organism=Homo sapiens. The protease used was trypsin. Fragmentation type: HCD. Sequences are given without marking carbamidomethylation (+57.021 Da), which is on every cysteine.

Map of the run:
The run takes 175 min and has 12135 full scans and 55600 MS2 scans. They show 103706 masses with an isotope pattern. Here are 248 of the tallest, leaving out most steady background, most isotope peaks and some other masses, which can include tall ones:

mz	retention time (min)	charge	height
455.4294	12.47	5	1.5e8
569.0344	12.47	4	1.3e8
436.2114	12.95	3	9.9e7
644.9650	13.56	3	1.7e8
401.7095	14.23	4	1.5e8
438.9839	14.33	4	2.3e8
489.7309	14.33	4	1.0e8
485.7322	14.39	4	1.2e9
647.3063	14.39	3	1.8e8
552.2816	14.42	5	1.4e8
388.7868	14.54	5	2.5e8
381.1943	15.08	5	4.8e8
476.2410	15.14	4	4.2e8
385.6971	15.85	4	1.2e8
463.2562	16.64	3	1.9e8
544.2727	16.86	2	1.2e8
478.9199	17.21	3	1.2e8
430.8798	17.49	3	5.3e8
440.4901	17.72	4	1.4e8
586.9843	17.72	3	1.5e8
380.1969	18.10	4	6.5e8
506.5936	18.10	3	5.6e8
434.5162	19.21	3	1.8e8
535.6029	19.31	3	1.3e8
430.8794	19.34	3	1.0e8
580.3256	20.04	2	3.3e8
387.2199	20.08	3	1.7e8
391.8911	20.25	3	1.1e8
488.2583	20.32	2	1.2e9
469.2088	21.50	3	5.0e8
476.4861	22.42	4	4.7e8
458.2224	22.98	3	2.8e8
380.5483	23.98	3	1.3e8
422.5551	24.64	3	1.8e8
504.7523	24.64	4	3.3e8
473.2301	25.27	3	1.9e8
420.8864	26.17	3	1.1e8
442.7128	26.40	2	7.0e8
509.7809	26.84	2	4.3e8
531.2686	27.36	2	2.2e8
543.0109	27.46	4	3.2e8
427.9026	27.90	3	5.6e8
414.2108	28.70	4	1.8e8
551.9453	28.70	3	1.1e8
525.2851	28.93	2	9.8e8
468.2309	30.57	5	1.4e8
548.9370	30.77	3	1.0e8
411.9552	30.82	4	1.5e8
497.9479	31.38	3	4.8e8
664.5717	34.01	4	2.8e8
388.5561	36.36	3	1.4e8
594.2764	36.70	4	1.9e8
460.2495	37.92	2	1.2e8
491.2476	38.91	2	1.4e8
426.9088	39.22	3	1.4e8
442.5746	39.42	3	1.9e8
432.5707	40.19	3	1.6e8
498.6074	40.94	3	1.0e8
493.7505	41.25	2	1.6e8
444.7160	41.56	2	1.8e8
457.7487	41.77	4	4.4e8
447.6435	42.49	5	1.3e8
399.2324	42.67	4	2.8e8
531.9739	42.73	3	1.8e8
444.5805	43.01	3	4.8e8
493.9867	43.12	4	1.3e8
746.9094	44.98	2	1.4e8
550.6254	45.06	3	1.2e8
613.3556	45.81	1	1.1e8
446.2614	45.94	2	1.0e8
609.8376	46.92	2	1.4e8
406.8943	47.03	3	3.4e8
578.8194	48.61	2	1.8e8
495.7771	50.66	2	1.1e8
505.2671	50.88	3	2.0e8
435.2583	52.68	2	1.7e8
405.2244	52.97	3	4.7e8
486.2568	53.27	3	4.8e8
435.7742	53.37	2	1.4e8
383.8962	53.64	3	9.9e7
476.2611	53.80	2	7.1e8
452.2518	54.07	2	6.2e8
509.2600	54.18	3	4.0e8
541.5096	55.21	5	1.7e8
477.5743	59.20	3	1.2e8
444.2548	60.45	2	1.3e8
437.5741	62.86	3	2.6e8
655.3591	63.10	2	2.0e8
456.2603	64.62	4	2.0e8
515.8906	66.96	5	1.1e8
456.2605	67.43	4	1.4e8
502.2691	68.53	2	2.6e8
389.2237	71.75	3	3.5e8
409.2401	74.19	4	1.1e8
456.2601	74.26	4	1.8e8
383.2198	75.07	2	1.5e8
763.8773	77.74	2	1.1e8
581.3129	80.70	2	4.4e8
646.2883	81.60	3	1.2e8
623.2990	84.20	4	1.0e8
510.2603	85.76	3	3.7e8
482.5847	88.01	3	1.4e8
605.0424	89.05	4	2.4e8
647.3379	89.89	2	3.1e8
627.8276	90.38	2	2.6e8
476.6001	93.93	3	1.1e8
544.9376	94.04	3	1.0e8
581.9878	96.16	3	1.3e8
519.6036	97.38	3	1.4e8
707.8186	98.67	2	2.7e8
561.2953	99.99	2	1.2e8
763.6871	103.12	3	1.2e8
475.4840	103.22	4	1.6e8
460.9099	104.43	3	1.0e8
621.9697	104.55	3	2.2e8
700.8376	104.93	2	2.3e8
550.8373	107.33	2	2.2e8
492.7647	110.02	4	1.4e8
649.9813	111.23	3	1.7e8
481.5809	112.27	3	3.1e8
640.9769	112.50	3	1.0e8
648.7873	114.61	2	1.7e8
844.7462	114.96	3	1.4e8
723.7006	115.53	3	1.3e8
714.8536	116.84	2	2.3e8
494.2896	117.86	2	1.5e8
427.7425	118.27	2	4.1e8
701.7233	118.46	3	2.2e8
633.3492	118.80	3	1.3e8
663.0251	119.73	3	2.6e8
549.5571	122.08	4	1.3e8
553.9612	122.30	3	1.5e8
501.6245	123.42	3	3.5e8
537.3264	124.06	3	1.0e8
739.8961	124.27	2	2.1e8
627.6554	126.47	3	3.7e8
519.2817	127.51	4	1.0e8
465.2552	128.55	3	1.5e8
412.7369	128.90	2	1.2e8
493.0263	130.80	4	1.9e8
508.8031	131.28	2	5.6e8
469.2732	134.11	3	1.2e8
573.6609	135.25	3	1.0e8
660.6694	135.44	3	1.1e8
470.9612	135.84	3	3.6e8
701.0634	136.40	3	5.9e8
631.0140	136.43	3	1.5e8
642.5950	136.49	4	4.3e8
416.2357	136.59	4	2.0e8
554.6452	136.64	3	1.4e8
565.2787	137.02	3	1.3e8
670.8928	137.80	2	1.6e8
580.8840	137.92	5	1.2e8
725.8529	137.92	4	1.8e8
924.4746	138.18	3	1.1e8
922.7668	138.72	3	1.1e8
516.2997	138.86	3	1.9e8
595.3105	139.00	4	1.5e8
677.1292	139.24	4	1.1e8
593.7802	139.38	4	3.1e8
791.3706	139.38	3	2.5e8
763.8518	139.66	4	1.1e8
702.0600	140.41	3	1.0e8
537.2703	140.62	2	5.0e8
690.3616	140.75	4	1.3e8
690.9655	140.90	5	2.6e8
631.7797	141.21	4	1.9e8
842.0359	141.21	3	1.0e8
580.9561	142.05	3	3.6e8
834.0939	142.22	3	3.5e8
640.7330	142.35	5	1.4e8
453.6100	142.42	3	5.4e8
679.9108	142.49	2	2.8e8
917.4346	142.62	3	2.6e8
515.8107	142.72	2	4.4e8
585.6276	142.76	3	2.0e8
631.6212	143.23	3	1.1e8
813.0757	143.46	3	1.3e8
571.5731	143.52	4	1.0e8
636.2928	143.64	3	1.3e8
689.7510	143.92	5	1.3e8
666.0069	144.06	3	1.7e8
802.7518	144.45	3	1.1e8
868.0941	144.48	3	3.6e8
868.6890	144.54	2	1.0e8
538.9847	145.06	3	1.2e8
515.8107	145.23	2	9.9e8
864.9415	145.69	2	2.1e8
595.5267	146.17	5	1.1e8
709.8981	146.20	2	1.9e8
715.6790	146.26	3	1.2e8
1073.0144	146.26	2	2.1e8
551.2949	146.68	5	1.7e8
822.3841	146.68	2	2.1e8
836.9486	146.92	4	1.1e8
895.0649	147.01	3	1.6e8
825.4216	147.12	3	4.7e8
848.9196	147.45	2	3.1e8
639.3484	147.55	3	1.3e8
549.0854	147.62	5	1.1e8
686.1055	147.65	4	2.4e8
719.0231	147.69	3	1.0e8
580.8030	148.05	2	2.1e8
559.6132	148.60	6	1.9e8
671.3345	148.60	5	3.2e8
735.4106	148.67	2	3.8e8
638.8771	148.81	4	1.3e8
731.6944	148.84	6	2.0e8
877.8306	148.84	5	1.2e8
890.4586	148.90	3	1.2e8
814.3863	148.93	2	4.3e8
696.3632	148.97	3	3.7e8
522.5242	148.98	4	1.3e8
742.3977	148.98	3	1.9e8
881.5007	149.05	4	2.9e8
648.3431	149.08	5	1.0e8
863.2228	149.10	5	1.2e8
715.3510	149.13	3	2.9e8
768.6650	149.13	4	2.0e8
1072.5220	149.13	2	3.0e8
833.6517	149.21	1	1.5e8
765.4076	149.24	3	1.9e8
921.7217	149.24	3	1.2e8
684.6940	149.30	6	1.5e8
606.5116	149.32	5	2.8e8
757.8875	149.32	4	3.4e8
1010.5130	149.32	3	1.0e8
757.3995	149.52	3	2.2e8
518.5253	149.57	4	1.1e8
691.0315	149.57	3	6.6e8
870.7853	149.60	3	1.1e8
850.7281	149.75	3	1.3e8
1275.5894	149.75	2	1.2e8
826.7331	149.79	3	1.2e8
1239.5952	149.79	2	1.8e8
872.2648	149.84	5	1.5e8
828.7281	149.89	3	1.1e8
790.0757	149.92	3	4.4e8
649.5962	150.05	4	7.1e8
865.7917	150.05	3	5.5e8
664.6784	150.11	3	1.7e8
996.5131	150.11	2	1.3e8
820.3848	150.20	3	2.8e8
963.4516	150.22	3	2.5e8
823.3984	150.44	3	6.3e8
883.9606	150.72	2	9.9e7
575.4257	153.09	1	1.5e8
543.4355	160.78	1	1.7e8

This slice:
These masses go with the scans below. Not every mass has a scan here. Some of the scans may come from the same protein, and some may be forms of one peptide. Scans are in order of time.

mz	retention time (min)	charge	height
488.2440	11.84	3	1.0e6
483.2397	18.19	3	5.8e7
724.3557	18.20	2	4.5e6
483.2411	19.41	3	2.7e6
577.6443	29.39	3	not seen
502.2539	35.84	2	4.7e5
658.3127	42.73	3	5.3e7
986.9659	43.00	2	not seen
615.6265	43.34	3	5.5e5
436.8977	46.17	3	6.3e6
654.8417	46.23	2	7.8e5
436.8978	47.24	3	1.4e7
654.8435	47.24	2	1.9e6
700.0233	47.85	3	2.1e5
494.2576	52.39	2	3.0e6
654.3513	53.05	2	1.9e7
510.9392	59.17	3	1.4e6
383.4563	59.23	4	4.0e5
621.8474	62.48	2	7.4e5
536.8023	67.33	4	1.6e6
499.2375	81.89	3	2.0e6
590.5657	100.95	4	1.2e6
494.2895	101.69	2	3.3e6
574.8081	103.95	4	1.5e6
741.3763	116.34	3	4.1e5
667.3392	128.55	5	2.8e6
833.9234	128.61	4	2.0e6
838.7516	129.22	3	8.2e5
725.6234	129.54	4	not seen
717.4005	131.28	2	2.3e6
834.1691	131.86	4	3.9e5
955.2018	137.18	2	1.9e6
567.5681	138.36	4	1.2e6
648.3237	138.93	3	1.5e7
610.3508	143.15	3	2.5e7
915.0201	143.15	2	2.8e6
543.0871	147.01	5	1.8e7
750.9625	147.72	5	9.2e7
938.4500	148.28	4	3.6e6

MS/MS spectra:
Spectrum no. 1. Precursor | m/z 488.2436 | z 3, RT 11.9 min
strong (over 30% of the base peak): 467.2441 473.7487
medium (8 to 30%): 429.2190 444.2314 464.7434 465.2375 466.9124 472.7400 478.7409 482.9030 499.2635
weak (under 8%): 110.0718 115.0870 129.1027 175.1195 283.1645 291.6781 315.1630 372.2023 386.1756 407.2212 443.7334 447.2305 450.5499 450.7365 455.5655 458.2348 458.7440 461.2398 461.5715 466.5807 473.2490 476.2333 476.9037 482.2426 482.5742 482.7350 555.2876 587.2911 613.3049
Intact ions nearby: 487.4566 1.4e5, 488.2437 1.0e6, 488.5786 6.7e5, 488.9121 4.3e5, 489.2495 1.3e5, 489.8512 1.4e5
Fragment annotation: 175.1195 (y1), 443.7334 (b9^2), 450.5499 (y13^3), 450.7365 (y9-CH4SO^2), 466.9124 (p-CH4SO^3), 482.2426 (p-H2O^3), 482.5742 (p-NH3^3), 482.7350 (y9^2), 499.2635 (b5)
Top candidate: LGGRDSRSGSPM(+15.99)AR
Posterior probability: 0.60
From: Myelin basic protein (MBP, P02686), if the peptide is right

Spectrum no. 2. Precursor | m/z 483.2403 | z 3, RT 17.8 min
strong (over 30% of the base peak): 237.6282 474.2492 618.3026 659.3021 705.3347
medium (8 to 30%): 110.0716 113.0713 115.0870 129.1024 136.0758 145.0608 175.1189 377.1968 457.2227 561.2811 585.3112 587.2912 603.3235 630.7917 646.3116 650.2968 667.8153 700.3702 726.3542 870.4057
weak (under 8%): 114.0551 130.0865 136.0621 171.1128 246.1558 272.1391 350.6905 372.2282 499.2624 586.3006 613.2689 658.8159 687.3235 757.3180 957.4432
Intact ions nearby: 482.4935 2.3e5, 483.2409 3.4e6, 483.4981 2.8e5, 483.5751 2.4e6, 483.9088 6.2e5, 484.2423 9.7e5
Fragment annotation: 145.0608 (SG internal), 171.1128 (b2), 175.1189 (y1), 237.6282 (y4^2), 246.1558 (y2), 272.1391 (y5-H2O^2), 377.1968 (y3), 457.2227 (y4-NH3), 474.2492 (y4), 499.2624 (b5), 561.2811 (y5), 618.3026 (y6), 630.7917 (y12-NH3^2), 658.8159 (y13-H2O^2), 659.3021 (y13-NH3^2), 667.8153 (y13^2), 687.3235 (y7-H2O), 705.3347 (y7), 726.3542 (b7-NH3), 870.4057 (b9-NH3), 957.4432 (b10-NH3)
Top candidate: LGGRDSR(+0.98)SGSPMAR
Posterior probability: 0.90
From: Myelin basic protein (MBP, P02686)

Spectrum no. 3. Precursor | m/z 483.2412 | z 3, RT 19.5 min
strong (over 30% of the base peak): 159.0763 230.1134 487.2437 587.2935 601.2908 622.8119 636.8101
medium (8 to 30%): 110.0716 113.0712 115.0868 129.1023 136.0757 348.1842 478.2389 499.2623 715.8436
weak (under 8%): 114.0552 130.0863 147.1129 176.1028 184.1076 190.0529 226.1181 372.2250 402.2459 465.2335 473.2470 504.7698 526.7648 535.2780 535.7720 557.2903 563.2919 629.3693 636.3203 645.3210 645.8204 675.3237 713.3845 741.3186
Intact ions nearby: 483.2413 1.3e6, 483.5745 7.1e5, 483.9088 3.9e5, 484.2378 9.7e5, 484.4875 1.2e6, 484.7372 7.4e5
Fragment annotation: 159.0763 (y1-NH3), 176.1028 (y1), 184.1076 (b4-NH3^2), 230.1134 (y2-NH3), 478.2389 (b10-H2O^2), 487.2437 (b10^2), 499.2623 (b5), 526.7648 (b11-H2O^2), 535.7720 (b11^2), 601.2908 (b12^2), 636.8101 (b13^2)
Top candidate: LGGRDSRSGSPMAR(+0.98)
Posterior probability: 0.40
From: Myelin basic protein (MBP, P02686), if the peptide is right

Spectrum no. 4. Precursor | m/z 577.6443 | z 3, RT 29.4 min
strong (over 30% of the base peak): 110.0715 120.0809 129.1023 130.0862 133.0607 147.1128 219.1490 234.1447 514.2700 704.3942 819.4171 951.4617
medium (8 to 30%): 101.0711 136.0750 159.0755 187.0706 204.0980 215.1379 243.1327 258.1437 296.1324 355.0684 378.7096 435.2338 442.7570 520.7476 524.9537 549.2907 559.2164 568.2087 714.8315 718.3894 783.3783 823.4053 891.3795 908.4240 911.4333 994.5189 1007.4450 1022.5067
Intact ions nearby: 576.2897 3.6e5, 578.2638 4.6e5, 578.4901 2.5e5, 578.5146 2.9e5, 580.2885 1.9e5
Fragment annotation: 101.0711 (imm Q), 110.0715 (imm H), 120.0809 (imm F), 129.1023 (y1-H2O), 130.0862 (y1-NH3), 147.1128 (y1), 159.0755 (b2), 234.1447 (y2), 296.1324 (b3), 378.7096 (b7^2), 514.2700 (b10^2), 524.9537 (y15^3), 704.3942 (y7), 718.3894 (y14^2), 819.4171 (y8)
Top candidate: SAHKGFKGVDAQGTLSK
Posterior probability: 0.90
From: Myelin basic protein (MBP, P02686)

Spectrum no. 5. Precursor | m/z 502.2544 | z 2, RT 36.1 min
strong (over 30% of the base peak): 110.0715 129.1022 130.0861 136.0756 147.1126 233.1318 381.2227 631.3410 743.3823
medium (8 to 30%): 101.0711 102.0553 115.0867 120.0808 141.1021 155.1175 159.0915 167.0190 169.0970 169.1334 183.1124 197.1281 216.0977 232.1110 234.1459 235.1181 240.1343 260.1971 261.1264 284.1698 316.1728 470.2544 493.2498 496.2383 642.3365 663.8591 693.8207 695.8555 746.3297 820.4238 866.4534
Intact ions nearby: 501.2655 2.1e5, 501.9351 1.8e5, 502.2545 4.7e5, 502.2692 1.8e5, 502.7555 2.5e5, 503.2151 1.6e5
Fragment annotation: 110.0715 (imm H), 120.0808 (imm F), 129.1022 (y1-H2O), 130.0861 (y1-NH3), 147.1126 (y1), 197.1281 (b2-CH4SO), 233.1318 (a2), 261.1264 (b2), 284.1698 (y2), 381.2227 (y3), 470.2544 (p-CH4SO^2), 493.2498 (p-H2O^2), 642.3365 (y5), 743.3823 (y6)
Top candidate: M(+15.99)LTFNPHK
Posterior probability: 0.99
From: Mitogen-activated protein kinase 1 (MAPK1, P28482) (or a close relative)

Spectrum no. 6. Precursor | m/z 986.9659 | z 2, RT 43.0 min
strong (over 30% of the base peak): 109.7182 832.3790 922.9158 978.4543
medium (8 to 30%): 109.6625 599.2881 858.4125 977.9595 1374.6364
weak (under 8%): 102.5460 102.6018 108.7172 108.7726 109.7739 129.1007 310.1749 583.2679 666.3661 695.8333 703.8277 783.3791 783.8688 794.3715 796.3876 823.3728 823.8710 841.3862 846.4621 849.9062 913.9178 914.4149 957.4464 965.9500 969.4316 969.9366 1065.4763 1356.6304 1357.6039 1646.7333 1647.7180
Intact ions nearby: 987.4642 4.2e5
Fragment annotation: 129.1007 (y1-H2O), 310.1749 (y2), 583.2679 (y5), 599.2881 (b6), 695.8333 (b14^2), 796.3876 (y7), 823.3728 (b17-H2O^2), 823.8710 (b17-NH3^2), 832.3790 (b17^2), 849.9062 (y16-NH3^2), 858.4125 (y16^2), 913.9178 (b18^2), 914.4149 (y17-NH3^2), 957.4464 (b10), 977.9595 (p-H2O^2), 978.4543 (p-NH3^2), 1356.6304 (y13-H2O), 1357.6039 (y13-NH3), 1374.6364 (y13), 1646.7333 (b17-NH3)
Top candidate: GAEGQRPGFGYGGRASDYK
Posterior probability: 0.90
From: Myelin basic protein (MBP, P02686)

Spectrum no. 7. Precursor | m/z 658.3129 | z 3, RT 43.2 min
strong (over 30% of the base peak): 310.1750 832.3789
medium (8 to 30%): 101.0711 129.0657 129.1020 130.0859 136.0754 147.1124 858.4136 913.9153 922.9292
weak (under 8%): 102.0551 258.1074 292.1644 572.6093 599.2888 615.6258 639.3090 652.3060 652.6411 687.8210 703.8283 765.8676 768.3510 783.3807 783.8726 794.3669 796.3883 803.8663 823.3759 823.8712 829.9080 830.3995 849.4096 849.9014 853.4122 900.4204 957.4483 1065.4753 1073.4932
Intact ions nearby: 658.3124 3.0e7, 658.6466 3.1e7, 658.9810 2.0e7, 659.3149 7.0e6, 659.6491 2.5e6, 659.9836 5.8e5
The same neutral mass as scan 6, in a different charge state and at about the same time. The peaks in common include scan 6's b6, b10, b17^2, b18^2, y2, y7 and y16^2.
Fragment annotation: 101.0711 (a2), 102.0551 (imm E), 129.0657 (b2), 129.1020 (y1-H2O), 130.0859 (y1-NH3), 136.0754 (imm Y), 147.1124 (y1), 258.1074 (b3), 292.1644 (y2-H2O), 310.1750 (y2), 572.6093 (y16^3), 599.2888 (b6), 615.6258 (y17^3), 652.3060 (p-H2O^3), 652.6411 (p-NH3^3), 687.8210 (y13^2), 765.8676 (y14^2), 796.3883 (y7), 823.3759 (b17-H2O^2), 823.8712 (b17-NH3^2), 829.9080 (y15^2), 832.3789 (b17^2), 849.4096 (y16-H2O^2), 849.9014 (y16-NH3^2), 853.4122 (y8), 858.4136 (y16^2), 900.4204 (b9), 913.9153 (b18^2), 922.9292 (y17^2), 957.4483 (b10), 1073.4932 (y10)
Top candidate: GAEGQRPGFGYGGRASDYK
Posterior probability: 0.99
From: Myelin basic protein (MBP, P02686)

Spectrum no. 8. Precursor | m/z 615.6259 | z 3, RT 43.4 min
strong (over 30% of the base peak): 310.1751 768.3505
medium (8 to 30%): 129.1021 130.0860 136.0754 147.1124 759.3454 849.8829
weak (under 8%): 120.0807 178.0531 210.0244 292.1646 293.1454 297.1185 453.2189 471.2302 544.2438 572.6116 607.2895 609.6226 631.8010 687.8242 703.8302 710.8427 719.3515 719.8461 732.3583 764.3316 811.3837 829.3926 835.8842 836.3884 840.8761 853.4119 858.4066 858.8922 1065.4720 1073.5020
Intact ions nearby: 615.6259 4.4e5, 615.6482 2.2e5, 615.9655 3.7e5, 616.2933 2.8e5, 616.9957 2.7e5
Relative to scan 7, this peptide measures about 128.06 Da lighter. Shared peaks include scan 7's y1, y2, y8, y10, y13^2, y16^2 and y16^3. Shifted by that mass, divided by the ion's charge: scan 7's b6 to 471.2302 (b4 here), b10 to 829.3926 (b8 here), b17^2 to 768.3505 (b15^2 here), b18^2 to 849.8829 (b16^2 here).
Fragment annotation: 120.0807 (imm F), 129.1021 (y1-H2O), 130.0860 (y1-NH3), 136.0754 (imm Y), 147.1124 (y1), 292.1646 (y2-H2O), 293.1454 (y2-NH3), 297.1185 (b3-H2O), 310.1751 (y2), 453.2189 (b4-H2O), 471.2302 (b4), 572.6116 (y16^3), 607.2895 (b6-H2O), 609.6226 (p-H2O^3), 631.8010 (b12^2), 687.8242 (y13^2), 710.8427 (b14^2), 759.3454 (b15-H2O^2), 768.3505 (b15^2), 811.3837 (b8-H2O), 829.3926 (b8), 836.3884 (y8-NH3), 840.8761 (b16-H2O^2), 849.8829 (b16^2), 853.4119 (y8), 858.4066 (y16^2), 1073.5020 (y10)
Top candidate: EGQRPGFGYGGRASDYK
Posterior probability: 0.99
From: Myelin basic protein (MBP, P02686)

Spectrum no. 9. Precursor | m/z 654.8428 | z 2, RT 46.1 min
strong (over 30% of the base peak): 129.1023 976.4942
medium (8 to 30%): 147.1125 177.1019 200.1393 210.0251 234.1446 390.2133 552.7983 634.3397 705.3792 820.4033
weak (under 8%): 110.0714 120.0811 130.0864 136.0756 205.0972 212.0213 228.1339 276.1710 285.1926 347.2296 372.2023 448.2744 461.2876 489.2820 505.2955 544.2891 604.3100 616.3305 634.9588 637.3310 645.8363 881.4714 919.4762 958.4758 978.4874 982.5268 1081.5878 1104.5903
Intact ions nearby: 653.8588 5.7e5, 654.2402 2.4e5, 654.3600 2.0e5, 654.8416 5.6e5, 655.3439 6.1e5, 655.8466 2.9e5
Fragment annotation: 120.0811 (imm F), 129.1023 (y1-H2O), 130.0864 (y1-NH3), 147.1125 (y1), 177.1019 (a2), 205.0972 (b2), 234.1446 (y2), 276.1710 (FK internal), 285.1926 (KGV internal), 347.2296 (y3), 372.2023 (b4-H2O), 390.2133 (b4), 448.2744 (y4), 461.2876 (a5), 489.2820 (b5), 505.2955 (y5), 544.2891 (y11-NH3^2), 552.7983 (y11^2), 604.3100 (b6), 616.3305 (y6-H2O), 634.3397 (y6), 645.8363 (p-H2O^2), 705.3792 (y7), 820.4033 (y8), 919.4762 (y9), 958.4758 (y10-H2O), 976.4942 (y10), 1104.5903 (y11)
Top candidate: GFKGVDAQ(+0.98)GTLSK
Posterior probability: 0.99
From: Myelin basic protein (MBP, P02686)

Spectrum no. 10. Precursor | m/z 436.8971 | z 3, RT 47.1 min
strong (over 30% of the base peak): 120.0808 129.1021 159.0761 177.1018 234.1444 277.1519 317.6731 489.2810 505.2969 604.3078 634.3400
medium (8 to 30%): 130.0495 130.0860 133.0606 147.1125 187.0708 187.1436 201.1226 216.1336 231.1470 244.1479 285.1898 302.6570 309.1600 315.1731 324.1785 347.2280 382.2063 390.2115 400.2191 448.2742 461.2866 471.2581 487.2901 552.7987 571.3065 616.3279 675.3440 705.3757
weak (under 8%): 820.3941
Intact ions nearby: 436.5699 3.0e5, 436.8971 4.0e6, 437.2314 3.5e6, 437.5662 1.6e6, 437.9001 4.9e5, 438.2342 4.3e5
The same neutral mass as scan 9, in a different charge state. The peaks in common include that scan's y1, y2, y3, y4, y5, y6, y7 and y11^2.
Fragment annotation: 120.0808 (imm F), 129.1021 (y1-H2O), 130.0860 (y1-NH3), 147.1125 (y1), 159.0761 (GT internal), 177.1018 (a2), 187.0708 (DA internal), 201.1226 (LS internal), 216.1336 (y2-H2O), 234.1444 (y2), 244.1479 (y5-H2O^2), 285.1898 (KGV internal), 302.6570 (b6^2), 309.1600 (y6-NH3^2), 317.6731 (y6^2), 347.2280 (y3), 390.2115 (b4), 400.2191 (KGVD internal), 448.2742 (y4), 461.2866 (a5), 487.2901 (y5-H2O), 489.2810 (b5), 505.2969 (y5), 552.7987 (y11^2), 604.3078 (b6), 616.3279 (y6-H2O), 634.3400 (y6), 675.3440 (b7), 705.3757 (y7)
Top candidate: GFKGVDAQ(+0.98)GTLSK
Posterior probability: 0.99
From: Myelin basic protein (MBP, P02686)

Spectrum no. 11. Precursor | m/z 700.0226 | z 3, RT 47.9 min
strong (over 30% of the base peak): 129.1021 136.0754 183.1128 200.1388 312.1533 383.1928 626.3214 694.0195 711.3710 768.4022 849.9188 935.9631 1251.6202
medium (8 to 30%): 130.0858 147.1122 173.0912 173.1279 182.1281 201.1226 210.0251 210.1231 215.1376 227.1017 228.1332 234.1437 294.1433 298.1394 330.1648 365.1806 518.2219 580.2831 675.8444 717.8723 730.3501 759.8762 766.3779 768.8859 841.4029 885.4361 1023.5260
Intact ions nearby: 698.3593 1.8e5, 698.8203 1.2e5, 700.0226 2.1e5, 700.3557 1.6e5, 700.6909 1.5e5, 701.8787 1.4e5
Fragment annotation: 129.1021 (y1-H2O), 130.0858 (y1-NH3), 136.0754 (imm Y), 147.1122 (y1), 173.0912 (TA internal), 173.1279 (VT-CO internal), 183.1128 (VT-H2O internal), 200.1388 (a2), 201.1226 (VT internal), 210.1231 (b2-H2O), 228.1332 (b2), 234.1437 (y2), 312.1533 (b3-NH3), 383.1928 (b4-NH3), 626.3214 (y12^2), 675.8444 (y13^2), 694.0195 (p-H2O^3), 711.3710 (y14^2), 730.3501 (b7-H2O), 759.8762 (y15-NH3^2), 841.4029 (y16-NH3^2), 849.9188 (y16^2), 885.4361 (y17^2), 935.9631 (y18^2), 1023.5260 (y10), 1251.6202 (y12)
Top candidate: QVTAYNAVNNSTVSRTSASK
Posterior probability: 0.99
From: Plexin-A4 (PLXNA4, Q9HCM2)

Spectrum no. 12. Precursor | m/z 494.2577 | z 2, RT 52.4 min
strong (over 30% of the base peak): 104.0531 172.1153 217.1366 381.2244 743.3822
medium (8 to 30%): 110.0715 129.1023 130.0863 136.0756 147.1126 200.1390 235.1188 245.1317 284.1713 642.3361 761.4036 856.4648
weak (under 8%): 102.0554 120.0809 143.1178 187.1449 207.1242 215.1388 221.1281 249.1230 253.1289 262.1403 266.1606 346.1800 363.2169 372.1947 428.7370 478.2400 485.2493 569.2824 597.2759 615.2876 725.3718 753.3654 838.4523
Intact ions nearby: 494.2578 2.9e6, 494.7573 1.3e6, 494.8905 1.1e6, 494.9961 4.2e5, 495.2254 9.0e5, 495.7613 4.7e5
Against scan 5, this peptide measures about 15.99 Da lighter. Recurring here: scan 5's y1, y2, y3, y5 and y6. Moved by the same mass: scan 5's b2 to 245.1317.
Fragment annotation: 104.0531 (imm M), 110.0715 (imm H), 120.0809 (imm F), 129.1023 (y1-H2O), 130.0863 (y1-NH3), 147.1126 (y1), 187.1449 (LT-CO internal), 207.1242 (PH-CO internal), 215.1388 (LT internal), 217.1366 (a2), 221.1281 (TF-CO internal), 235.1188 (PH internal), 245.1317 (b2), 249.1230 (TF internal), 266.1606 (y2-H2O), 284.1713 (y2), 346.1800 (b3), 372.1947 (y6^2), 381.2244 (y3), 428.7370 (y7^2), 478.2400 (y4-NH3), 485.2493 (p-H2O^2), 642.3361 (y5), 725.3718 (y6-H2O), 743.3822 (y6), 838.4523 (y7-H2O), 856.4648 (y7)
Top candidate: MLTFNPHK
Posterior probability: 0.99
From: Mitogen-activated protein kinase 1 (MAPK1, P28482) (or a close relative)

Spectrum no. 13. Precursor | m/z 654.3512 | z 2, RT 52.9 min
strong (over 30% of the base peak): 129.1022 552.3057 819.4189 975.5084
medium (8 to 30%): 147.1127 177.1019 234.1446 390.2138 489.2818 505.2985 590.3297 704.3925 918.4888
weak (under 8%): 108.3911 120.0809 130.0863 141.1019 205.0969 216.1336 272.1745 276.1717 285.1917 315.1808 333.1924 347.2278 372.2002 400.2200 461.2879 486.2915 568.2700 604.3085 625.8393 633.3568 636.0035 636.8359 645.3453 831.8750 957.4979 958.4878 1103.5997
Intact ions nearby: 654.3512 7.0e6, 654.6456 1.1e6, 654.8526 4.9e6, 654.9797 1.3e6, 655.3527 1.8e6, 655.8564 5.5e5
Against scan 10, this peptide measures about 0.98 Da lighter. The peaks in common include scan 10's b4, b5, b6, y1, y2, y3 and y5. Moved by the same mass, divided by the ion's charge: scan 10's y6 to 633.3568, y7 to 704.3925, y11^2 to 552.3057.
Fragment annotation: 120.0809 (imm F), 129.1022 (y1-H2O), 130.0863 (y1-NH3), 147.1127 (y1), 177.1019 (a2), 205.0969 (b2), 216.1336 (y2-H2O), 234.1446 (y2), 276.1717 (FK internal), 285.1917 (KGV internal), 315.1808 (b3-H2O), 333.1924 (b3), 347.2278 (y3), 372.2002 (b4-H2O), 390.2138 (b4), 400.2200 (KGVD internal), 461.2879 (a5), 489.2818 (b5), 505.2985 (y5), 552.3057 (y11^2), 604.3085 (b6), 625.8393 (y12^2), 633.3568 (y6), 645.3453 (p-H2O^2), 704.3925 (y7), 819.4189 (y8), 918.4888 (y9), 957.4979 (y10-H2O), 958.4878 (y10-NH3), 975.5084 (y10), 1103.5997 (y11)
Top candidate: GFKGVDAQGTLSK
Posterior probability: 0.99
From: Myelin basic protein (MBP, P02686)

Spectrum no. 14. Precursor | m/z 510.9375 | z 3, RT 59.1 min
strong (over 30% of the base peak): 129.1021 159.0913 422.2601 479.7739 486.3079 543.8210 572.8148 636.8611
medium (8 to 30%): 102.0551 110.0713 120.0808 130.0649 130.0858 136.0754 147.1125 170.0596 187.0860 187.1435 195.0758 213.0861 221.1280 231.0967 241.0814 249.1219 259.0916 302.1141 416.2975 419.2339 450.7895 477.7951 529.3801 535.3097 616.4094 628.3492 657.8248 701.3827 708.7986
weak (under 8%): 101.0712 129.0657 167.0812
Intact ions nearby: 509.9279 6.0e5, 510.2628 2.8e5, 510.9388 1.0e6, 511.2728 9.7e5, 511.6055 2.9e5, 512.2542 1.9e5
Fragment annotation: 101.0712 (imm Q), 102.0551 (a1), 129.1021 (y1-H2O), 130.0858 (y1-NH3), 147.1125 (y1), 159.0913 (imm W), 231.0967 (a2), 241.0814 (b2-H2O), 259.0916 (b2), 302.1141 (WD internal), 416.2975 (y3), 450.7895 (y7^2), 477.7951 (y8-NH3^2), 486.3079 (y8^2), 529.3801 (y4), 535.3097 (y9-NH3^2), 543.8210 (y9^2), 616.4094 (y5), 628.3492 (y10-NH3^2), 636.8611 (y10^2), 701.3827 (y11^2)
Top candidate: EEWDARQSIIRK
Posterior probability: 0.99
From: ADP-ribosylation factor-like protein 6-interacting protein 4 (ARL6IP4, Q66PJ3)

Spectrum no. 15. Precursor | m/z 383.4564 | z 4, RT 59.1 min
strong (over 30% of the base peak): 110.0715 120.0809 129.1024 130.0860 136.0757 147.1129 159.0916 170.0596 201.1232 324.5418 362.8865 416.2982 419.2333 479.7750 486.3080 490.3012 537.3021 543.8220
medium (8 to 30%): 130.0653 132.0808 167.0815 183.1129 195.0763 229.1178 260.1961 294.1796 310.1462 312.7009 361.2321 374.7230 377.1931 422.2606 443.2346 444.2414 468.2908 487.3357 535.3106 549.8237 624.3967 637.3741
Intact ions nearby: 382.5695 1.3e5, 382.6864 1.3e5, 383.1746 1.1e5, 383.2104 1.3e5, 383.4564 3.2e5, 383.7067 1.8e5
Same neutral mass as scan 14, at another charge and at about the same time. Recurring here: that scan's y1, y3, y8^2 and y9^2.
Fragment annotation: 129.1024 (y1-H2O), 130.0860 (y1-NH3), 147.1129 (y1), 159.0916 (imm W), 324.5418 (y8^3), 362.8865 (y9^3), 416.2982 (y3), 443.2346 (ARQS internal), 486.3080 (y8^2), 535.3106 (y9-NH3^2), 543.8220 (y9^2)
Top candidate: EEWDARQSIIRK
Posterior probability: 0.80
Not ruled out: TM(+15.99)HYIFPHARIK picked at isotope +1, probability 0.05
From: ADP-ribosylation factor-like protein 6-interacting protein 4 (ARL6IP4, Q66PJ3), if the peptide is right

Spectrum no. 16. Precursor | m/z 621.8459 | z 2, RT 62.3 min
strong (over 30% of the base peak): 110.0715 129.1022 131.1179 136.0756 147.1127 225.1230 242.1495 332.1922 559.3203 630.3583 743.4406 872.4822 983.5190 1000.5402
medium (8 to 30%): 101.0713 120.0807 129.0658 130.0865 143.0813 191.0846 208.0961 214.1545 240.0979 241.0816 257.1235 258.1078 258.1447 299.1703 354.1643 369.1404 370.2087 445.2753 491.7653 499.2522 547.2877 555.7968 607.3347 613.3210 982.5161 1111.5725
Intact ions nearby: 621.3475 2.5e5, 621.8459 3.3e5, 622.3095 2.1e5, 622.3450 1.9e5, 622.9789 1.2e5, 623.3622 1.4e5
Fragment annotation: none
Top candidate: no peptide assigned

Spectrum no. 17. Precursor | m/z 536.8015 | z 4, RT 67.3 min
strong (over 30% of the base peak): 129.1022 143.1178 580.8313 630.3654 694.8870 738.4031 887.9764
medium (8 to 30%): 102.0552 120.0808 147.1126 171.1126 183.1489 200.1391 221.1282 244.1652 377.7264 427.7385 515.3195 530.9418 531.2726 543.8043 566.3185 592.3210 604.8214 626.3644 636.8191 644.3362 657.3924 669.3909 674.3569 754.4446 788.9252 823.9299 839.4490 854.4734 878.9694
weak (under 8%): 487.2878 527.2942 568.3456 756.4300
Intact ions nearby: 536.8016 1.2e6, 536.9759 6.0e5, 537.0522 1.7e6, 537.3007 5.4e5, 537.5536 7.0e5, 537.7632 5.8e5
Fragment annotation: 102.0552 (imm E), 129.1022 (y1-H2O), 143.1178 (a2), 147.1126 (y1), 171.1126 (b2), 200.1391 (AK internal), 527.2942 (LERQ internal), 568.3456 (b6), 580.8313 (y9^2), 592.3210 (y15^3), 630.3654 (y10^2), 669.3909 (b7), 694.8870 (y11^2), 738.4031 (y12^2), 756.4300 (b8), 788.9252 (y13^2), 839.4490 (y14^2), 878.9694 (y15-H2O^2), 887.9764 (y15^2)
Top candidate: GLAKPTTSEVMLERQRSLK
Posterior probability: 0.99
From: NUAK family SNF1-like kinase 1 (NUAK1, O60285)

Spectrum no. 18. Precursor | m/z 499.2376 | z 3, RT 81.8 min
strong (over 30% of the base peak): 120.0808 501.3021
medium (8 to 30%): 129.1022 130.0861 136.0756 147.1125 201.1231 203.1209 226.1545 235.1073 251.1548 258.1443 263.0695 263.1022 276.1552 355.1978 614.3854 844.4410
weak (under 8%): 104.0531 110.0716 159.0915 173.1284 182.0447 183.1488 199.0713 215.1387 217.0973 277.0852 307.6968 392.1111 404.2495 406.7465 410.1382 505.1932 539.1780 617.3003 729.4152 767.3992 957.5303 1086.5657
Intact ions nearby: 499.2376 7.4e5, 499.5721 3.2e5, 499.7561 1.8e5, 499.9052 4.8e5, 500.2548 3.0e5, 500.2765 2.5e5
Fragment annotation: 104.0531 (imm M), 120.0808 (imm F), 129.1022 (y1-H2O), 130.0861 (y1-NH3), 147.1125 (y1), 226.1545 (PK internal), 235.1073 (a2), 251.1548 (y4^2), 258.1443 (y2-H2O), 263.0695 (DM(+15.99) internal), 263.1022 (b2), 276.1552 (y2), 277.0852 (M(+15.99)E internal), 307.6968 (y5^2), 355.1978 (PKE internal), 392.1111 (DM(+15.99)E internal), 404.2495 (y3), 410.1382 (b3), 501.3021 (y4), 505.1932 (DM(+15.99)EL internal), 539.1780 (b4), 614.3854 (y5), 617.3003 (y10^2), 729.4152 (y6), 844.4410 (y7), 957.5303 (y8), 1086.5657 (y9)
Top candidate: FDM(+15.99)ELDDLPKEK
Posterior probability: 0.99
From: Mitogen-activated protein kinase 1 (MAPK1, P28482)

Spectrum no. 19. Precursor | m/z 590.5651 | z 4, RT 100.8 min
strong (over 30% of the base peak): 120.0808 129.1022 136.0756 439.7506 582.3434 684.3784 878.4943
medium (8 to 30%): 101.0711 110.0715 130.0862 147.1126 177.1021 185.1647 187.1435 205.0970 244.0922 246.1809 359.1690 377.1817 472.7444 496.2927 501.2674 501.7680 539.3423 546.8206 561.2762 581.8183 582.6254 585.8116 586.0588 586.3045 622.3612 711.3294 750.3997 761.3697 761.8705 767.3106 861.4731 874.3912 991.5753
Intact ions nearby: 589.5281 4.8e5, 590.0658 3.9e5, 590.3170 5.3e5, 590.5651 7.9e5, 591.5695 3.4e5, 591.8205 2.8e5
Fragment annotation: 101.0711 (a1), 110.0715 (imm H), 120.0808 (imm F), 129.1022 (y1-H2O), 130.0862 (y1-NH3), 136.0756 (imm Y), 147.1126 (y1), 177.1021 (GF-CO internal), 205.0970 (GF internal), 244.0922 (b2), 377.1817 (GFAT internal), 439.7506 (y7^2), 496.2927 (y8^2), 539.3423 (y4), 546.8206 (y9^2), 585.8116 (p-NH3^4), 586.0588 (p-NH3^4 13C), 586.3045 (p-NH3^4 13C2), 684.3784 (y12^2), 711.3294 (b6-NH3), 861.4731 (y7-NH3), 874.3912 (b7-NH3), 878.4943 (y7), 991.5753 (y8)
Top candidate: QDIDKQYVGFATLPNQVHRK picked at isotope +2
Posterior probability: 0.90
From: Septin-5 (SEPTIN5, Q99719)

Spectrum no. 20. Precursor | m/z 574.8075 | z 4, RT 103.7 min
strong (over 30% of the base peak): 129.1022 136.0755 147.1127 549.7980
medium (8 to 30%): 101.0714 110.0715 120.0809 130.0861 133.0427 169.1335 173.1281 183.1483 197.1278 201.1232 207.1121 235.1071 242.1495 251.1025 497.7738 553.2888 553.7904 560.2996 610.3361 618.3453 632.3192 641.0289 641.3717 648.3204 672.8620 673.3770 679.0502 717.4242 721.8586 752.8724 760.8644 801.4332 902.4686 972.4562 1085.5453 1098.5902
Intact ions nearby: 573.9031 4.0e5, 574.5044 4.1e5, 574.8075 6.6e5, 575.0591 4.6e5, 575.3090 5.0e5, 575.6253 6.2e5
Fragment annotation: 129.1022 (y1-H2O), 130.0861 (y1-NH3), 133.0427 (a1), 147.1127 (y1), 549.7980 (y11^2), 641.0289 (y18^3), 679.0502 (y19^3), 902.4686 (y9), 972.4562 (b8), 1085.5453 (b9), 1098.5902 (y11)
Top candidate: CTNPRITEIIPVTGPREGGTK
Posterior probability: 0.90
From: Plexin-A4 (PLXNA4, Q9HCM2)

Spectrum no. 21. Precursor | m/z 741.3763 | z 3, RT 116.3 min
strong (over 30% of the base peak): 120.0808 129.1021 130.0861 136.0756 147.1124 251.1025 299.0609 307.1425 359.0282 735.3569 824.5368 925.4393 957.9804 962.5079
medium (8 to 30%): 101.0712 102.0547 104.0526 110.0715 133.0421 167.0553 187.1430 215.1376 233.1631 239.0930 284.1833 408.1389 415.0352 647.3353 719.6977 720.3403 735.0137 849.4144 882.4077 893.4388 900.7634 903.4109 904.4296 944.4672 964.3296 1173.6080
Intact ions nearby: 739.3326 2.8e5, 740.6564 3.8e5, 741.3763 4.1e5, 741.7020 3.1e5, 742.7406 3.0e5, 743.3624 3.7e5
Fragment annotation: 101.0712 (imm Q), 102.0547 (imm E), 104.0526 (imm M), 129.1021 (y1-H2O), 130.0861 (y1-NH3), 133.0421 (imm C(cam)), 147.1124 (y1), 307.1425 (y2), 735.3569 (p-NH3^3), 903.4109 (b7), 957.9804 (b16^2), 962.5079 (y8)
Top candidate: RLQMQMDNLESRVALECK picked at isotope +1
Posterior probability: 0.60
Not ruled out: EAEKLGHGVNNAAGQVGKEADK, probability 0.10
From: Plexin-A4 (PLXNA4, Q9HCM2) (or a close relative), if the peptide is right

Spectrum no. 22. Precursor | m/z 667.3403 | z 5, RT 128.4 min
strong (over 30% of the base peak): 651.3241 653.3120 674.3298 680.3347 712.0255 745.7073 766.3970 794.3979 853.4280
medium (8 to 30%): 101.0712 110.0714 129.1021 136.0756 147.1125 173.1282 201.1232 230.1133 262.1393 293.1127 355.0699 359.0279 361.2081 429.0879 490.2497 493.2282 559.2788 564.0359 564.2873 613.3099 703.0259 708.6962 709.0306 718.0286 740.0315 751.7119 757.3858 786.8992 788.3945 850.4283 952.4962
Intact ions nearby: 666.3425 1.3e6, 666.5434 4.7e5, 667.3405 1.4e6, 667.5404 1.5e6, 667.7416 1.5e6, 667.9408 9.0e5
Fragment annotation: 101.0712 (imm Q), 110.0714 (imm H), 129.1021 (y1-H2O), 136.0756 (imm Y), 147.1125 (y1), 173.1282 (SI-CO internal), 201.1232 (SI internal), 230.1133 (TQ internal), 262.1393 (y2), 293.1127 (YE internal), 361.2081 (y3), 490.2497 (y4), 493.2282 (SIYE internal), 559.2788 (b5), 613.3099 (b16^3), 651.3241 (b17^3), 653.3120 (y5), 680.3347 (b18^3), 718.0286 (b19^3), 751.7119 (b20^3), 766.3970 (y6), 786.8992 (b14^2), 794.3979 (b21^3), 853.4280 (y7), 952.4962 (y8)
Top candidate: RATTEDRNTALETLHQNSITQVSIYEVDK
Posterior probability: 0.99
From: Actin-related protein 2/3 complex subunit 1A (ARPC1A, Q92747)

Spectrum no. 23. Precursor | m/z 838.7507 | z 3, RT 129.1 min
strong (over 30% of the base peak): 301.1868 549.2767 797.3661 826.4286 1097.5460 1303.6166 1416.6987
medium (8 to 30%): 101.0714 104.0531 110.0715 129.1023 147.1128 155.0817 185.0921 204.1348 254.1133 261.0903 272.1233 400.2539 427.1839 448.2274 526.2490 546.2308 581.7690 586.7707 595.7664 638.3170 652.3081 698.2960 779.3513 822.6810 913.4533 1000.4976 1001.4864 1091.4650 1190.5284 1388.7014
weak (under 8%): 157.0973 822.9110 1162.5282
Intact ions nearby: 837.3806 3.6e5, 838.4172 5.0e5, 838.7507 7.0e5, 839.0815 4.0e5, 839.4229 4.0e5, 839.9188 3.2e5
Fragment annotation: 101.0714 (imm Q), 104.0531 (imm M), 129.1023 (y1-H2O), 147.1128 (y1), 155.0817 (PG internal), 157.0973 (GV internal), 185.0921 (PS internal), 204.1348 (y2), 254.1133 (PSS-H2O internal), 261.0903 (b2), 272.1233 (PSS internal), 301.1868 (y3), 400.2539 (y4), 427.1839 (PEAE internal), 448.2274 (y9-H2O^2), 526.2490 (PEAEV internal), 546.2308 (b9^2), 549.2767 (y11^2), 586.7707 (b10-H2O^2), 595.7664 (b10^2), 652.3081 (b11^2), 826.4286 (y8), 913.4533 (y9), 1000.4976 (y10), 1091.4650 (b9), 1097.5460 (y11), 1162.5282 (a10), 1190.5284 (b10), 1303.6166 (b11), 1388.7014 (a12), 1416.6987 (b12)
Top candidate: MEQDLCRTGVLLPSSPEAEVPGK picked at isotope +1
Posterior probability: 0.99
From: NUAK family SNF1-like kinase 1 (NUAK1, O60285)

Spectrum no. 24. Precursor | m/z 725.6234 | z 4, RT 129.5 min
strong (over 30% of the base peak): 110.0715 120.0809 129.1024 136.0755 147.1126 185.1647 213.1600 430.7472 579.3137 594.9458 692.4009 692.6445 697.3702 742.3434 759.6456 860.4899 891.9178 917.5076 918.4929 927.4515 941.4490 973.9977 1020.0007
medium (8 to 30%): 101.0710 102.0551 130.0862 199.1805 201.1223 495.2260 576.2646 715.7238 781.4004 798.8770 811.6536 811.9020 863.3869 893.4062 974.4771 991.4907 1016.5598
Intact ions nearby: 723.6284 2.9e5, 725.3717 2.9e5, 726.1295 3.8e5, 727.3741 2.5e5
Fragment annotation: 102.0551 (imm E), 110.0715 (imm H), 120.0809 (imm F), 129.1024 (y1-H2O), 130.0862 (y1-NH3), 147.1126 (y1), 430.7472 (y8^2), 495.2260 (b13^3), 579.3137 (y5), 594.9458 (b16^3), 692.4009 (y6), 742.3434 (b13^2), 798.8770 (b14^2), 860.4899 (y8), 891.9178 (b16^2), 917.5076 (y9), 941.4490 (b17^2)
Top candidate: RSNSEHRSHSTGFIEGVVGPALPSTFK picked at isotope +2
Posterior probability: 0.90
From: NUAK family SNF1-like kinase 1 (NUAK1, O60285)

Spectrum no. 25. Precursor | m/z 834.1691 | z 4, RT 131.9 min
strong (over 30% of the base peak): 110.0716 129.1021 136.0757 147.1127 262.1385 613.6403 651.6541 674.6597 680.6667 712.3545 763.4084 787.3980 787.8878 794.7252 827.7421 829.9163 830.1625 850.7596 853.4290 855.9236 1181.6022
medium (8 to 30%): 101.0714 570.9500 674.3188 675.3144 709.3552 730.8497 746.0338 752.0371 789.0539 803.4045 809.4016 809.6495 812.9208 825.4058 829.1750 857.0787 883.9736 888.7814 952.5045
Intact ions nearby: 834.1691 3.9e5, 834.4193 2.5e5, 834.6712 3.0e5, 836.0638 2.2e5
Relative to scan 22, the neutral mass is about 0.98 Da heavier. Recurring here: that scan's y1, y2, y7 and y8. Shifted by that mass, divided by the ion's charge: that scan's b14^2 to 787.3980, b16^3 to 613.6403, b17^3 to 651.6541, b18^3 to 680.6667, b20^3 to 752.0371.
Fragment annotation: 101.0714 (imm Q), 110.0716 (imm H), 129.1021 (y1-H2O), 136.0757 (imm Y), 147.1127 (y1), 262.1385 (y2), 570.9500 (b15^3), 613.6403 (b16^3), 651.6541 (b17^3), 674.3188 (b6), 680.6667 (b18^3), 730.8497 (b13^2), 752.0371 (b20^3), 763.4084 (y20^3), 787.3980 (b14^2), 794.7252 (b21^3), 803.4045 (y14-H2O^2), 827.7421 (b22^3), 829.9163 (p-NH3^4), 830.1625 (p-NH3^4 13C), 853.4290 (y7), 855.9236 (b15^2), 952.5045 (y8), 1181.6022 (y10)
Top candidate: RATTEDRN(+0.98)TALETLHQNSITQVSIYEVDK
Posterior probability: 0.85
From: Actin-related protein 2/3 complex subunit 1A (ARPC1A, Q92747)

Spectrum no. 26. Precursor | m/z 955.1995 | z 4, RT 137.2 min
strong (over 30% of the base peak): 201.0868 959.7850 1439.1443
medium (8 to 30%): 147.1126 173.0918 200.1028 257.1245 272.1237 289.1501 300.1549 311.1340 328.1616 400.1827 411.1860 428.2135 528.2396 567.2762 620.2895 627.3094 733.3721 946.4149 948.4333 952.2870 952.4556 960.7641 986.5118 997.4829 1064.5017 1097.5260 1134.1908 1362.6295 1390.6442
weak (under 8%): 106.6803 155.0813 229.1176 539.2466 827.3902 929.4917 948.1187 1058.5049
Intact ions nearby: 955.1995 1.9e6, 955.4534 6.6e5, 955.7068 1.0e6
Fragment annotation: 147.1126 (y1), 155.0813 (PG internal), 173.0918 (a2), 200.1028 (AQ internal), 201.0868 (b2), 229.1176 (VE internal), 257.1245 (QQ internal), 272.1237 (b3), 300.1549 (VEA internal), 328.1616 (AQQ internal), 400.1827 (b4), 428.2135 (QVEA internal), 528.2396 (b5), 567.2762 (WHRS internal), 620.2895 (y5), 627.3094 (b6), 733.3721 (y6), 827.3902 (b8), 929.4917 (y8), 959.7850 (y26^3), 986.5118 (y9), 997.4829 (y27^3), 1390.6442 (y25^2)
Top candidate: AEAQQVEALPGPSLDQWHRSAGEEEDGPVLTDEQK picked at isotope +1
Posterior probability: 0.65
Not ruled out: AEAQQVEALPGPSLDQ(+0.98)WHRSAGEEEDGPVLTDEQK, probability 0.10; AEAQQVEALPGPSLDQWHR(+0.98)SAGEEEDGPVLTDEQK, probability 0.10
From: ADP-ribosylation factor-like protein 6-interacting protein 4 (ARL6IP4, Q66PJ3)

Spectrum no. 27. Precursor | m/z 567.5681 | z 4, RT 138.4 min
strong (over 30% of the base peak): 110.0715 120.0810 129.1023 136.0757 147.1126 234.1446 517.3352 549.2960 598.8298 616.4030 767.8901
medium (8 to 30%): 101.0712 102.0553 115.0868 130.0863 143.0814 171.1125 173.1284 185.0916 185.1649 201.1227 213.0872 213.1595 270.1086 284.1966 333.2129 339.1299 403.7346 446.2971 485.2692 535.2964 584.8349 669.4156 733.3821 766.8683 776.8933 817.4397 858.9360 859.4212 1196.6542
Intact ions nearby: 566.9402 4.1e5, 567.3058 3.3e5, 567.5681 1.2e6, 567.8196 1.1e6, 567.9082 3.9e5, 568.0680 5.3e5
Fragment annotation: 101.0712 (imm Q), 110.0715 (imm H), 129.1023 (y1-H2O), 130.0863 (y1-NH3), 136.0757 (imm Y), 147.1126 (y1), 171.1125 (VA internal), 185.0916 (PD-CO internal), 185.1649 (LV-CO internal), 213.0872 (PD internal), 213.1595 (LV internal), 234.1446 (y2), 270.1086 (PDG internal), 284.1966 (VAL internal), 333.2129 (y3), 403.7346 (b7^2), 446.2971 (y4), 485.2692 (b8^2), 517.3352 (y5), 549.2960 (b9^2), 598.8298 (b10^2), 616.4030 (y6), 733.3821 (b13^2), 767.8901 (b14-H2O^2), 776.8933 (b14^2), 1196.6542 (b10)
Top candidate: RLNTLAHYQVPDGSVVALVSK
Posterior probability: 0.99
From: Plexin-A4 (PLXNA4, Q9HCM2)

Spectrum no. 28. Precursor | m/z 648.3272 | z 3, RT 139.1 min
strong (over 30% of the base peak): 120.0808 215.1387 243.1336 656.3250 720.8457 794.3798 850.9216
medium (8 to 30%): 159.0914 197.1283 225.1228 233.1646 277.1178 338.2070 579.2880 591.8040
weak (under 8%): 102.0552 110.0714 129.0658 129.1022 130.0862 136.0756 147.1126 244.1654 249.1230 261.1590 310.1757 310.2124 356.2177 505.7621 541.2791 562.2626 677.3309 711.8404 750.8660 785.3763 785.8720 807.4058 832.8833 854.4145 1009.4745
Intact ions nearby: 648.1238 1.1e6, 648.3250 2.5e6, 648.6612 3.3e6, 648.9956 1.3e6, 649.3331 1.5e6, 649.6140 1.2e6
Fragment annotation: 102.0552 (a1), 120.0808 (imm F), 136.0756 (imm Y), 215.1387 (a2), 225.1228 (b2-H2O), 233.1646 (IF-CO internal), 243.1336 (b2), 249.1230 (FE-CO internal), 261.1590 (IF internal), 277.1178 (FE internal), 338.2070 (b3-H2O), 356.2177 (b3), 505.7621 (y8^2), 541.2791 (y9^2), 562.2626 (y5-NH3), 579.2880 (y5), 591.8040 (y10^2), 656.3250 (y11^2), 711.8404 (y12-H2O^2), 720.8457 (y12^2), 785.3763 (y13-H2O^2), 785.8720 (y13-NH3^2), 794.3798 (y13^2), 850.9216 (y14^2), 854.4145 (y7)
Top candidate: ELIFEETARFQPGYRS
Posterior probability: 0.99
From: Mitogen-activated protein kinase 1 (MAPK1, P28482)

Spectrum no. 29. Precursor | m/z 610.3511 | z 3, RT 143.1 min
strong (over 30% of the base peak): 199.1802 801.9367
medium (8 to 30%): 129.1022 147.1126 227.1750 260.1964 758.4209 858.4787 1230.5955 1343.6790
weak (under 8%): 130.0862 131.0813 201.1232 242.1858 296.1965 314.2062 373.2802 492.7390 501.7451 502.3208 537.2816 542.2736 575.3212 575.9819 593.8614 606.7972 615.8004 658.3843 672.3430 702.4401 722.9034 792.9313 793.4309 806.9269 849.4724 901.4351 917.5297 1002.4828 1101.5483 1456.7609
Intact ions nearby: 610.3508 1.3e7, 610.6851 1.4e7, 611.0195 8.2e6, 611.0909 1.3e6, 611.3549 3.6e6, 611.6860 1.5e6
Fragment annotation: 129.1022 (y1-H2O), 130.0862 (y1-NH3), 147.1126 (y1), 199.1802 (a2), 201.1232 (LS internal), 227.1750 (b2), 242.1858 (y2-H2O), 260.1964 (y2), 296.1965 (b3-H2O), 314.2062 (b3), 373.2802 (y3), 502.3208 (y4), 593.8614 (y10^2), 658.3843 (y11^2), 702.4401 (y6), 722.9034 (y12^2), 758.4209 (y13^2), 792.9313 (y14-H2O^2), 793.4309 (y14-NH3^2), 801.9367 (y14^2), 849.4724 (y15-H2O^2), 858.4787 (y15^2), 917.5297 (y8), 1456.7609 (b13)
Top candidate: LLSAEERISQTVEILK
Posterior probability: 0.99
From: Septin-5 (SEPTIN5, Q99719)

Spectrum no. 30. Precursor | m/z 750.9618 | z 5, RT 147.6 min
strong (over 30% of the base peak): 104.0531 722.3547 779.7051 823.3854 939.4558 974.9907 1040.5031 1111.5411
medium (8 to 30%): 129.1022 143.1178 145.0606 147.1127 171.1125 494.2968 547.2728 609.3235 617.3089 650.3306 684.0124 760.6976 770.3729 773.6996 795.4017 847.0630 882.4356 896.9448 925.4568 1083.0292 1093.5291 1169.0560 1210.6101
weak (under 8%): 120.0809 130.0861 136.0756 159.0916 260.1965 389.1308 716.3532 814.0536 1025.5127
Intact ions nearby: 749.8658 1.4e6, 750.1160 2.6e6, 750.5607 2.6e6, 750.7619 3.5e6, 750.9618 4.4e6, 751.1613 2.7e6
Fragment annotation: 104.0531 (imm M), 120.0809 (imm F), 129.1022 (y1-H2O), 130.0861 (y1-NH3), 143.1178 (LG-CO internal), 145.0606 (a2), 147.1127 (y1), 159.0916 (imm W), 171.1125 (LG internal), 260.1965 (y2), 389.1308 (TDDG internal), 494.2968 (y4), 547.2728 (y10-H2O^2), 609.3235 (y5), 795.4017 (y6), 882.4356 (y7), 939.4558 (y8), 1040.5031 (y9), 1093.5291 (y10-H2O), 1111.5411 (y10), 1210.6101 (y11)
Top candidate: GDRAGVLAGHDNRVSCLGVTDDGM(+15.99)AVATGSWDSFLK
Posterior probability: 0.90
From: Guanine nucleotide-binding protein G(I)/G(S)/G(T) subunit beta-2 (GNB2, P62879)

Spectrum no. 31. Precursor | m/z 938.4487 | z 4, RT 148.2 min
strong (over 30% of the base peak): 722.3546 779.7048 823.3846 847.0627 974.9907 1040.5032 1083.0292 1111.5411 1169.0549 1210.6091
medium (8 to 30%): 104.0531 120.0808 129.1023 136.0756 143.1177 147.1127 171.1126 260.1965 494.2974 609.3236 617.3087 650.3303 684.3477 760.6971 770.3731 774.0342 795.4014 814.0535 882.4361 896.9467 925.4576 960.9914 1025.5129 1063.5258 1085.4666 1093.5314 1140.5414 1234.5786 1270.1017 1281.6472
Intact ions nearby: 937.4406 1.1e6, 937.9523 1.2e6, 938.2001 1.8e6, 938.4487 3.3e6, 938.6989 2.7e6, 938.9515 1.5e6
The same neutral mass as scan 30, at another charge. Shared peaks include that scan's y2, y4, y5, y6, y7, y9, y10 and y11.
Fragment annotation: 104.0531 (imm M), 120.0808 (imm F), 129.1023 (y1-H2O), 147.1127 (y1), 260.1965 (y2), 494.2974 (y4), 609.3236 (y5), 795.4014 (y6), 882.4361 (y7), 1040.5032 (y9), 1093.5314 (y10-H2O), 1111.5411 (y10), 1210.6091 (y11), 1281.6472 (y12)
Top candidate: GDRAGVLAGHDNRVSCLGVTDDGM(+15.99)AVATGSWDSFLK
Posterior probability: 0.90
From: Guanine nucleotide-binding protein G(I)/G(S)/G(T) subunit beta-2 (GNB2, P62879)

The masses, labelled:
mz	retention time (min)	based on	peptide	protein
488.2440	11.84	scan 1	LGGRDSRSGSPM(+15.99)AR (uncertain)	MBP, if the peptide is right
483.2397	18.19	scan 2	LGGRDSR(+0.98)SGSPMAR	MBP
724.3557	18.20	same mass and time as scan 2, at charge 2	LGGRDSR(+0.98)SGSPMAR	MBP
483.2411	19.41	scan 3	LGGRDSRSGSPMAR(+0.98) (only a guess)	MBP, if the peptide is right
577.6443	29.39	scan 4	SAHKGFKGVDAQGTLSK	MBP
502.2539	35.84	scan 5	M(+15.99)LTFNPHK	MAPK1 (or a close relative)
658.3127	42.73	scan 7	GAEGQRPGFGYGGRASDYK	MBP
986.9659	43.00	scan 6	GAEGQRPGFGYGGRASDYK	MBP
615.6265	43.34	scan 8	EGQRPGFGYGGRASDYK	MBP
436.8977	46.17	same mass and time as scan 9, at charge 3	GFKGVDAQ(+0.98)GTLSK	MBP
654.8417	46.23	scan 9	GFKGVDAQ(+0.98)GTLSK	MBP
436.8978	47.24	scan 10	GFKGVDAQ(+0.98)GTLSK	MBP
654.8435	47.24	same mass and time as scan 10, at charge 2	GFKGVDAQ(+0.98)GTLSK	MBP
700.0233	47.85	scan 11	QVTAYNAVNNSTVSRTSASK	PLXNA4
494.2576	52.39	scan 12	MLTFNPHK	MAPK1 (or a close relative)
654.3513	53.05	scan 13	GFKGVDAQGTLSK	MBP
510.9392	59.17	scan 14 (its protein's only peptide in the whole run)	EEWDARQSIIRK	ARL6IP4 (rests on one peptide)
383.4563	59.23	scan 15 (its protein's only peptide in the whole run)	EEWDARQSIIRK (uncertain)	ARL6IP4, if the peptide is right (rests on one peptide)
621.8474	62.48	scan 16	unknown	-
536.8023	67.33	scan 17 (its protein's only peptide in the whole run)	GLAKPTTSEVMLERQRSLK	NUAK1 (rests on one peptide)
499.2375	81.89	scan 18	FDM(+15.99)ELDDLPKEK	MAPK1
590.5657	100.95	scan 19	QDIDKQYVGFATLPNQVHRK picked at isotope +2	SEPTIN5
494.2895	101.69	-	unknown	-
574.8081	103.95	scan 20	CTNPRITEIIPVTGPREGGTK	PLXNA4
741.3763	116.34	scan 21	RLQMQMDNLESRVALECK picked at isotope +1 (uncertain)	PLXNA4 (or a close relative), if the peptide is right
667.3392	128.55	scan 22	RATTEDRNTALETLHQNSITQVSIYEVDK	ARPC1A
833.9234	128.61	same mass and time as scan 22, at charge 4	RATTEDRNTALETLHQNSITQVSIYEVDK	ARPC1A
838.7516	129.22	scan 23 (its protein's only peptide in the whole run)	MEQDLCRTGVLLPSSPEAEVPGK picked at isotope +1	NUAK1 (rests on one peptide)
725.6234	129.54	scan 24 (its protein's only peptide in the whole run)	RSNSEHRSHSTGFIEGVVGPALPSTFK picked at isotope +2	NUAK1 (rests on one peptide)
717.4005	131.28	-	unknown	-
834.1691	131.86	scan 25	RATTEDRN(+0.98)TALETLHQNSITQVSIYEVDK	ARPC1A
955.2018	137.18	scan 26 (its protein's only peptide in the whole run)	AEAQQVEALPGPSLDQWHRSAGEEEDGPVLTDEQK picked at isotope +1 (modification uncertain)	ARL6IP4 (rests on one peptide)
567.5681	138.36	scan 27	RLNTLAHYQVPDGSVVALVSK	PLXNA4
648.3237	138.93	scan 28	ELIFEETARFQPGYRS	MAPK1
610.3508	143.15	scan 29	LLSAEERISQTVEILK	SEPTIN5
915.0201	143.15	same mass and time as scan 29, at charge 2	LLSAEERISQTVEILK	SEPTIN5
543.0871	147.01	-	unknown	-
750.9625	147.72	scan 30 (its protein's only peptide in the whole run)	GDRAGVLAGHDNRVSCLGVTDDGM(+15.99)AVATGSWDSFLK	GNB2 (rests on one peptide)
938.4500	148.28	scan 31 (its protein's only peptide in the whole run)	GDRAGVLAGHDNRVSCLGVTDDGM(+15.99)AVATGSWDSFLK	GNB2 (rests on one peptide)

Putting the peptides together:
- Scans 2, 4, 6, 7, 8, 9, 10 and 13: 5 peptides of Myelin basic protein (MBP, P02686). These scans cover residues 251-286 and 290-303 of its 304 residues. Scans 1 and 3 may belong here too.
- Scans 5, 12, 18 and 28: 3 peptides of Mitogen-activated protein kinase 1 (MAPK1, P28482). These scans cover residues 293-300, 331-342 and 345-360 of its 360 residues. 1 of the peptides could also come from a close relative.
- Scans 11, 20 and 27: 3 peptides of Plexin-A4 (PLXNA4, Q9HCM2). These scans cover residues 855-875 and 1580-1620 of its 1894 residues. Scan 21 may belong here too.
- Scans 14 and 26: 2 peptides of ADP-ribosylation factor-like protein 6-interacting protein 4 (ARL6IP4, Q66PJ3). These scans cover residues 129-163 and 175-186 of its 237 residues. Scan 15 may belong here too.
- Scans 17, 23 and 24: 3 peptides of NUAK family SNF1-like kinase 1 (NUAK1, O60285). These scans cover residues 351-369 and 404-453 of its 661 residues.
- Scans 19 and 29: 2 peptides of Septin-5 (SEPTIN5, Q99719). These scans cover residues 18-37 and 75-90 of its 369 residues.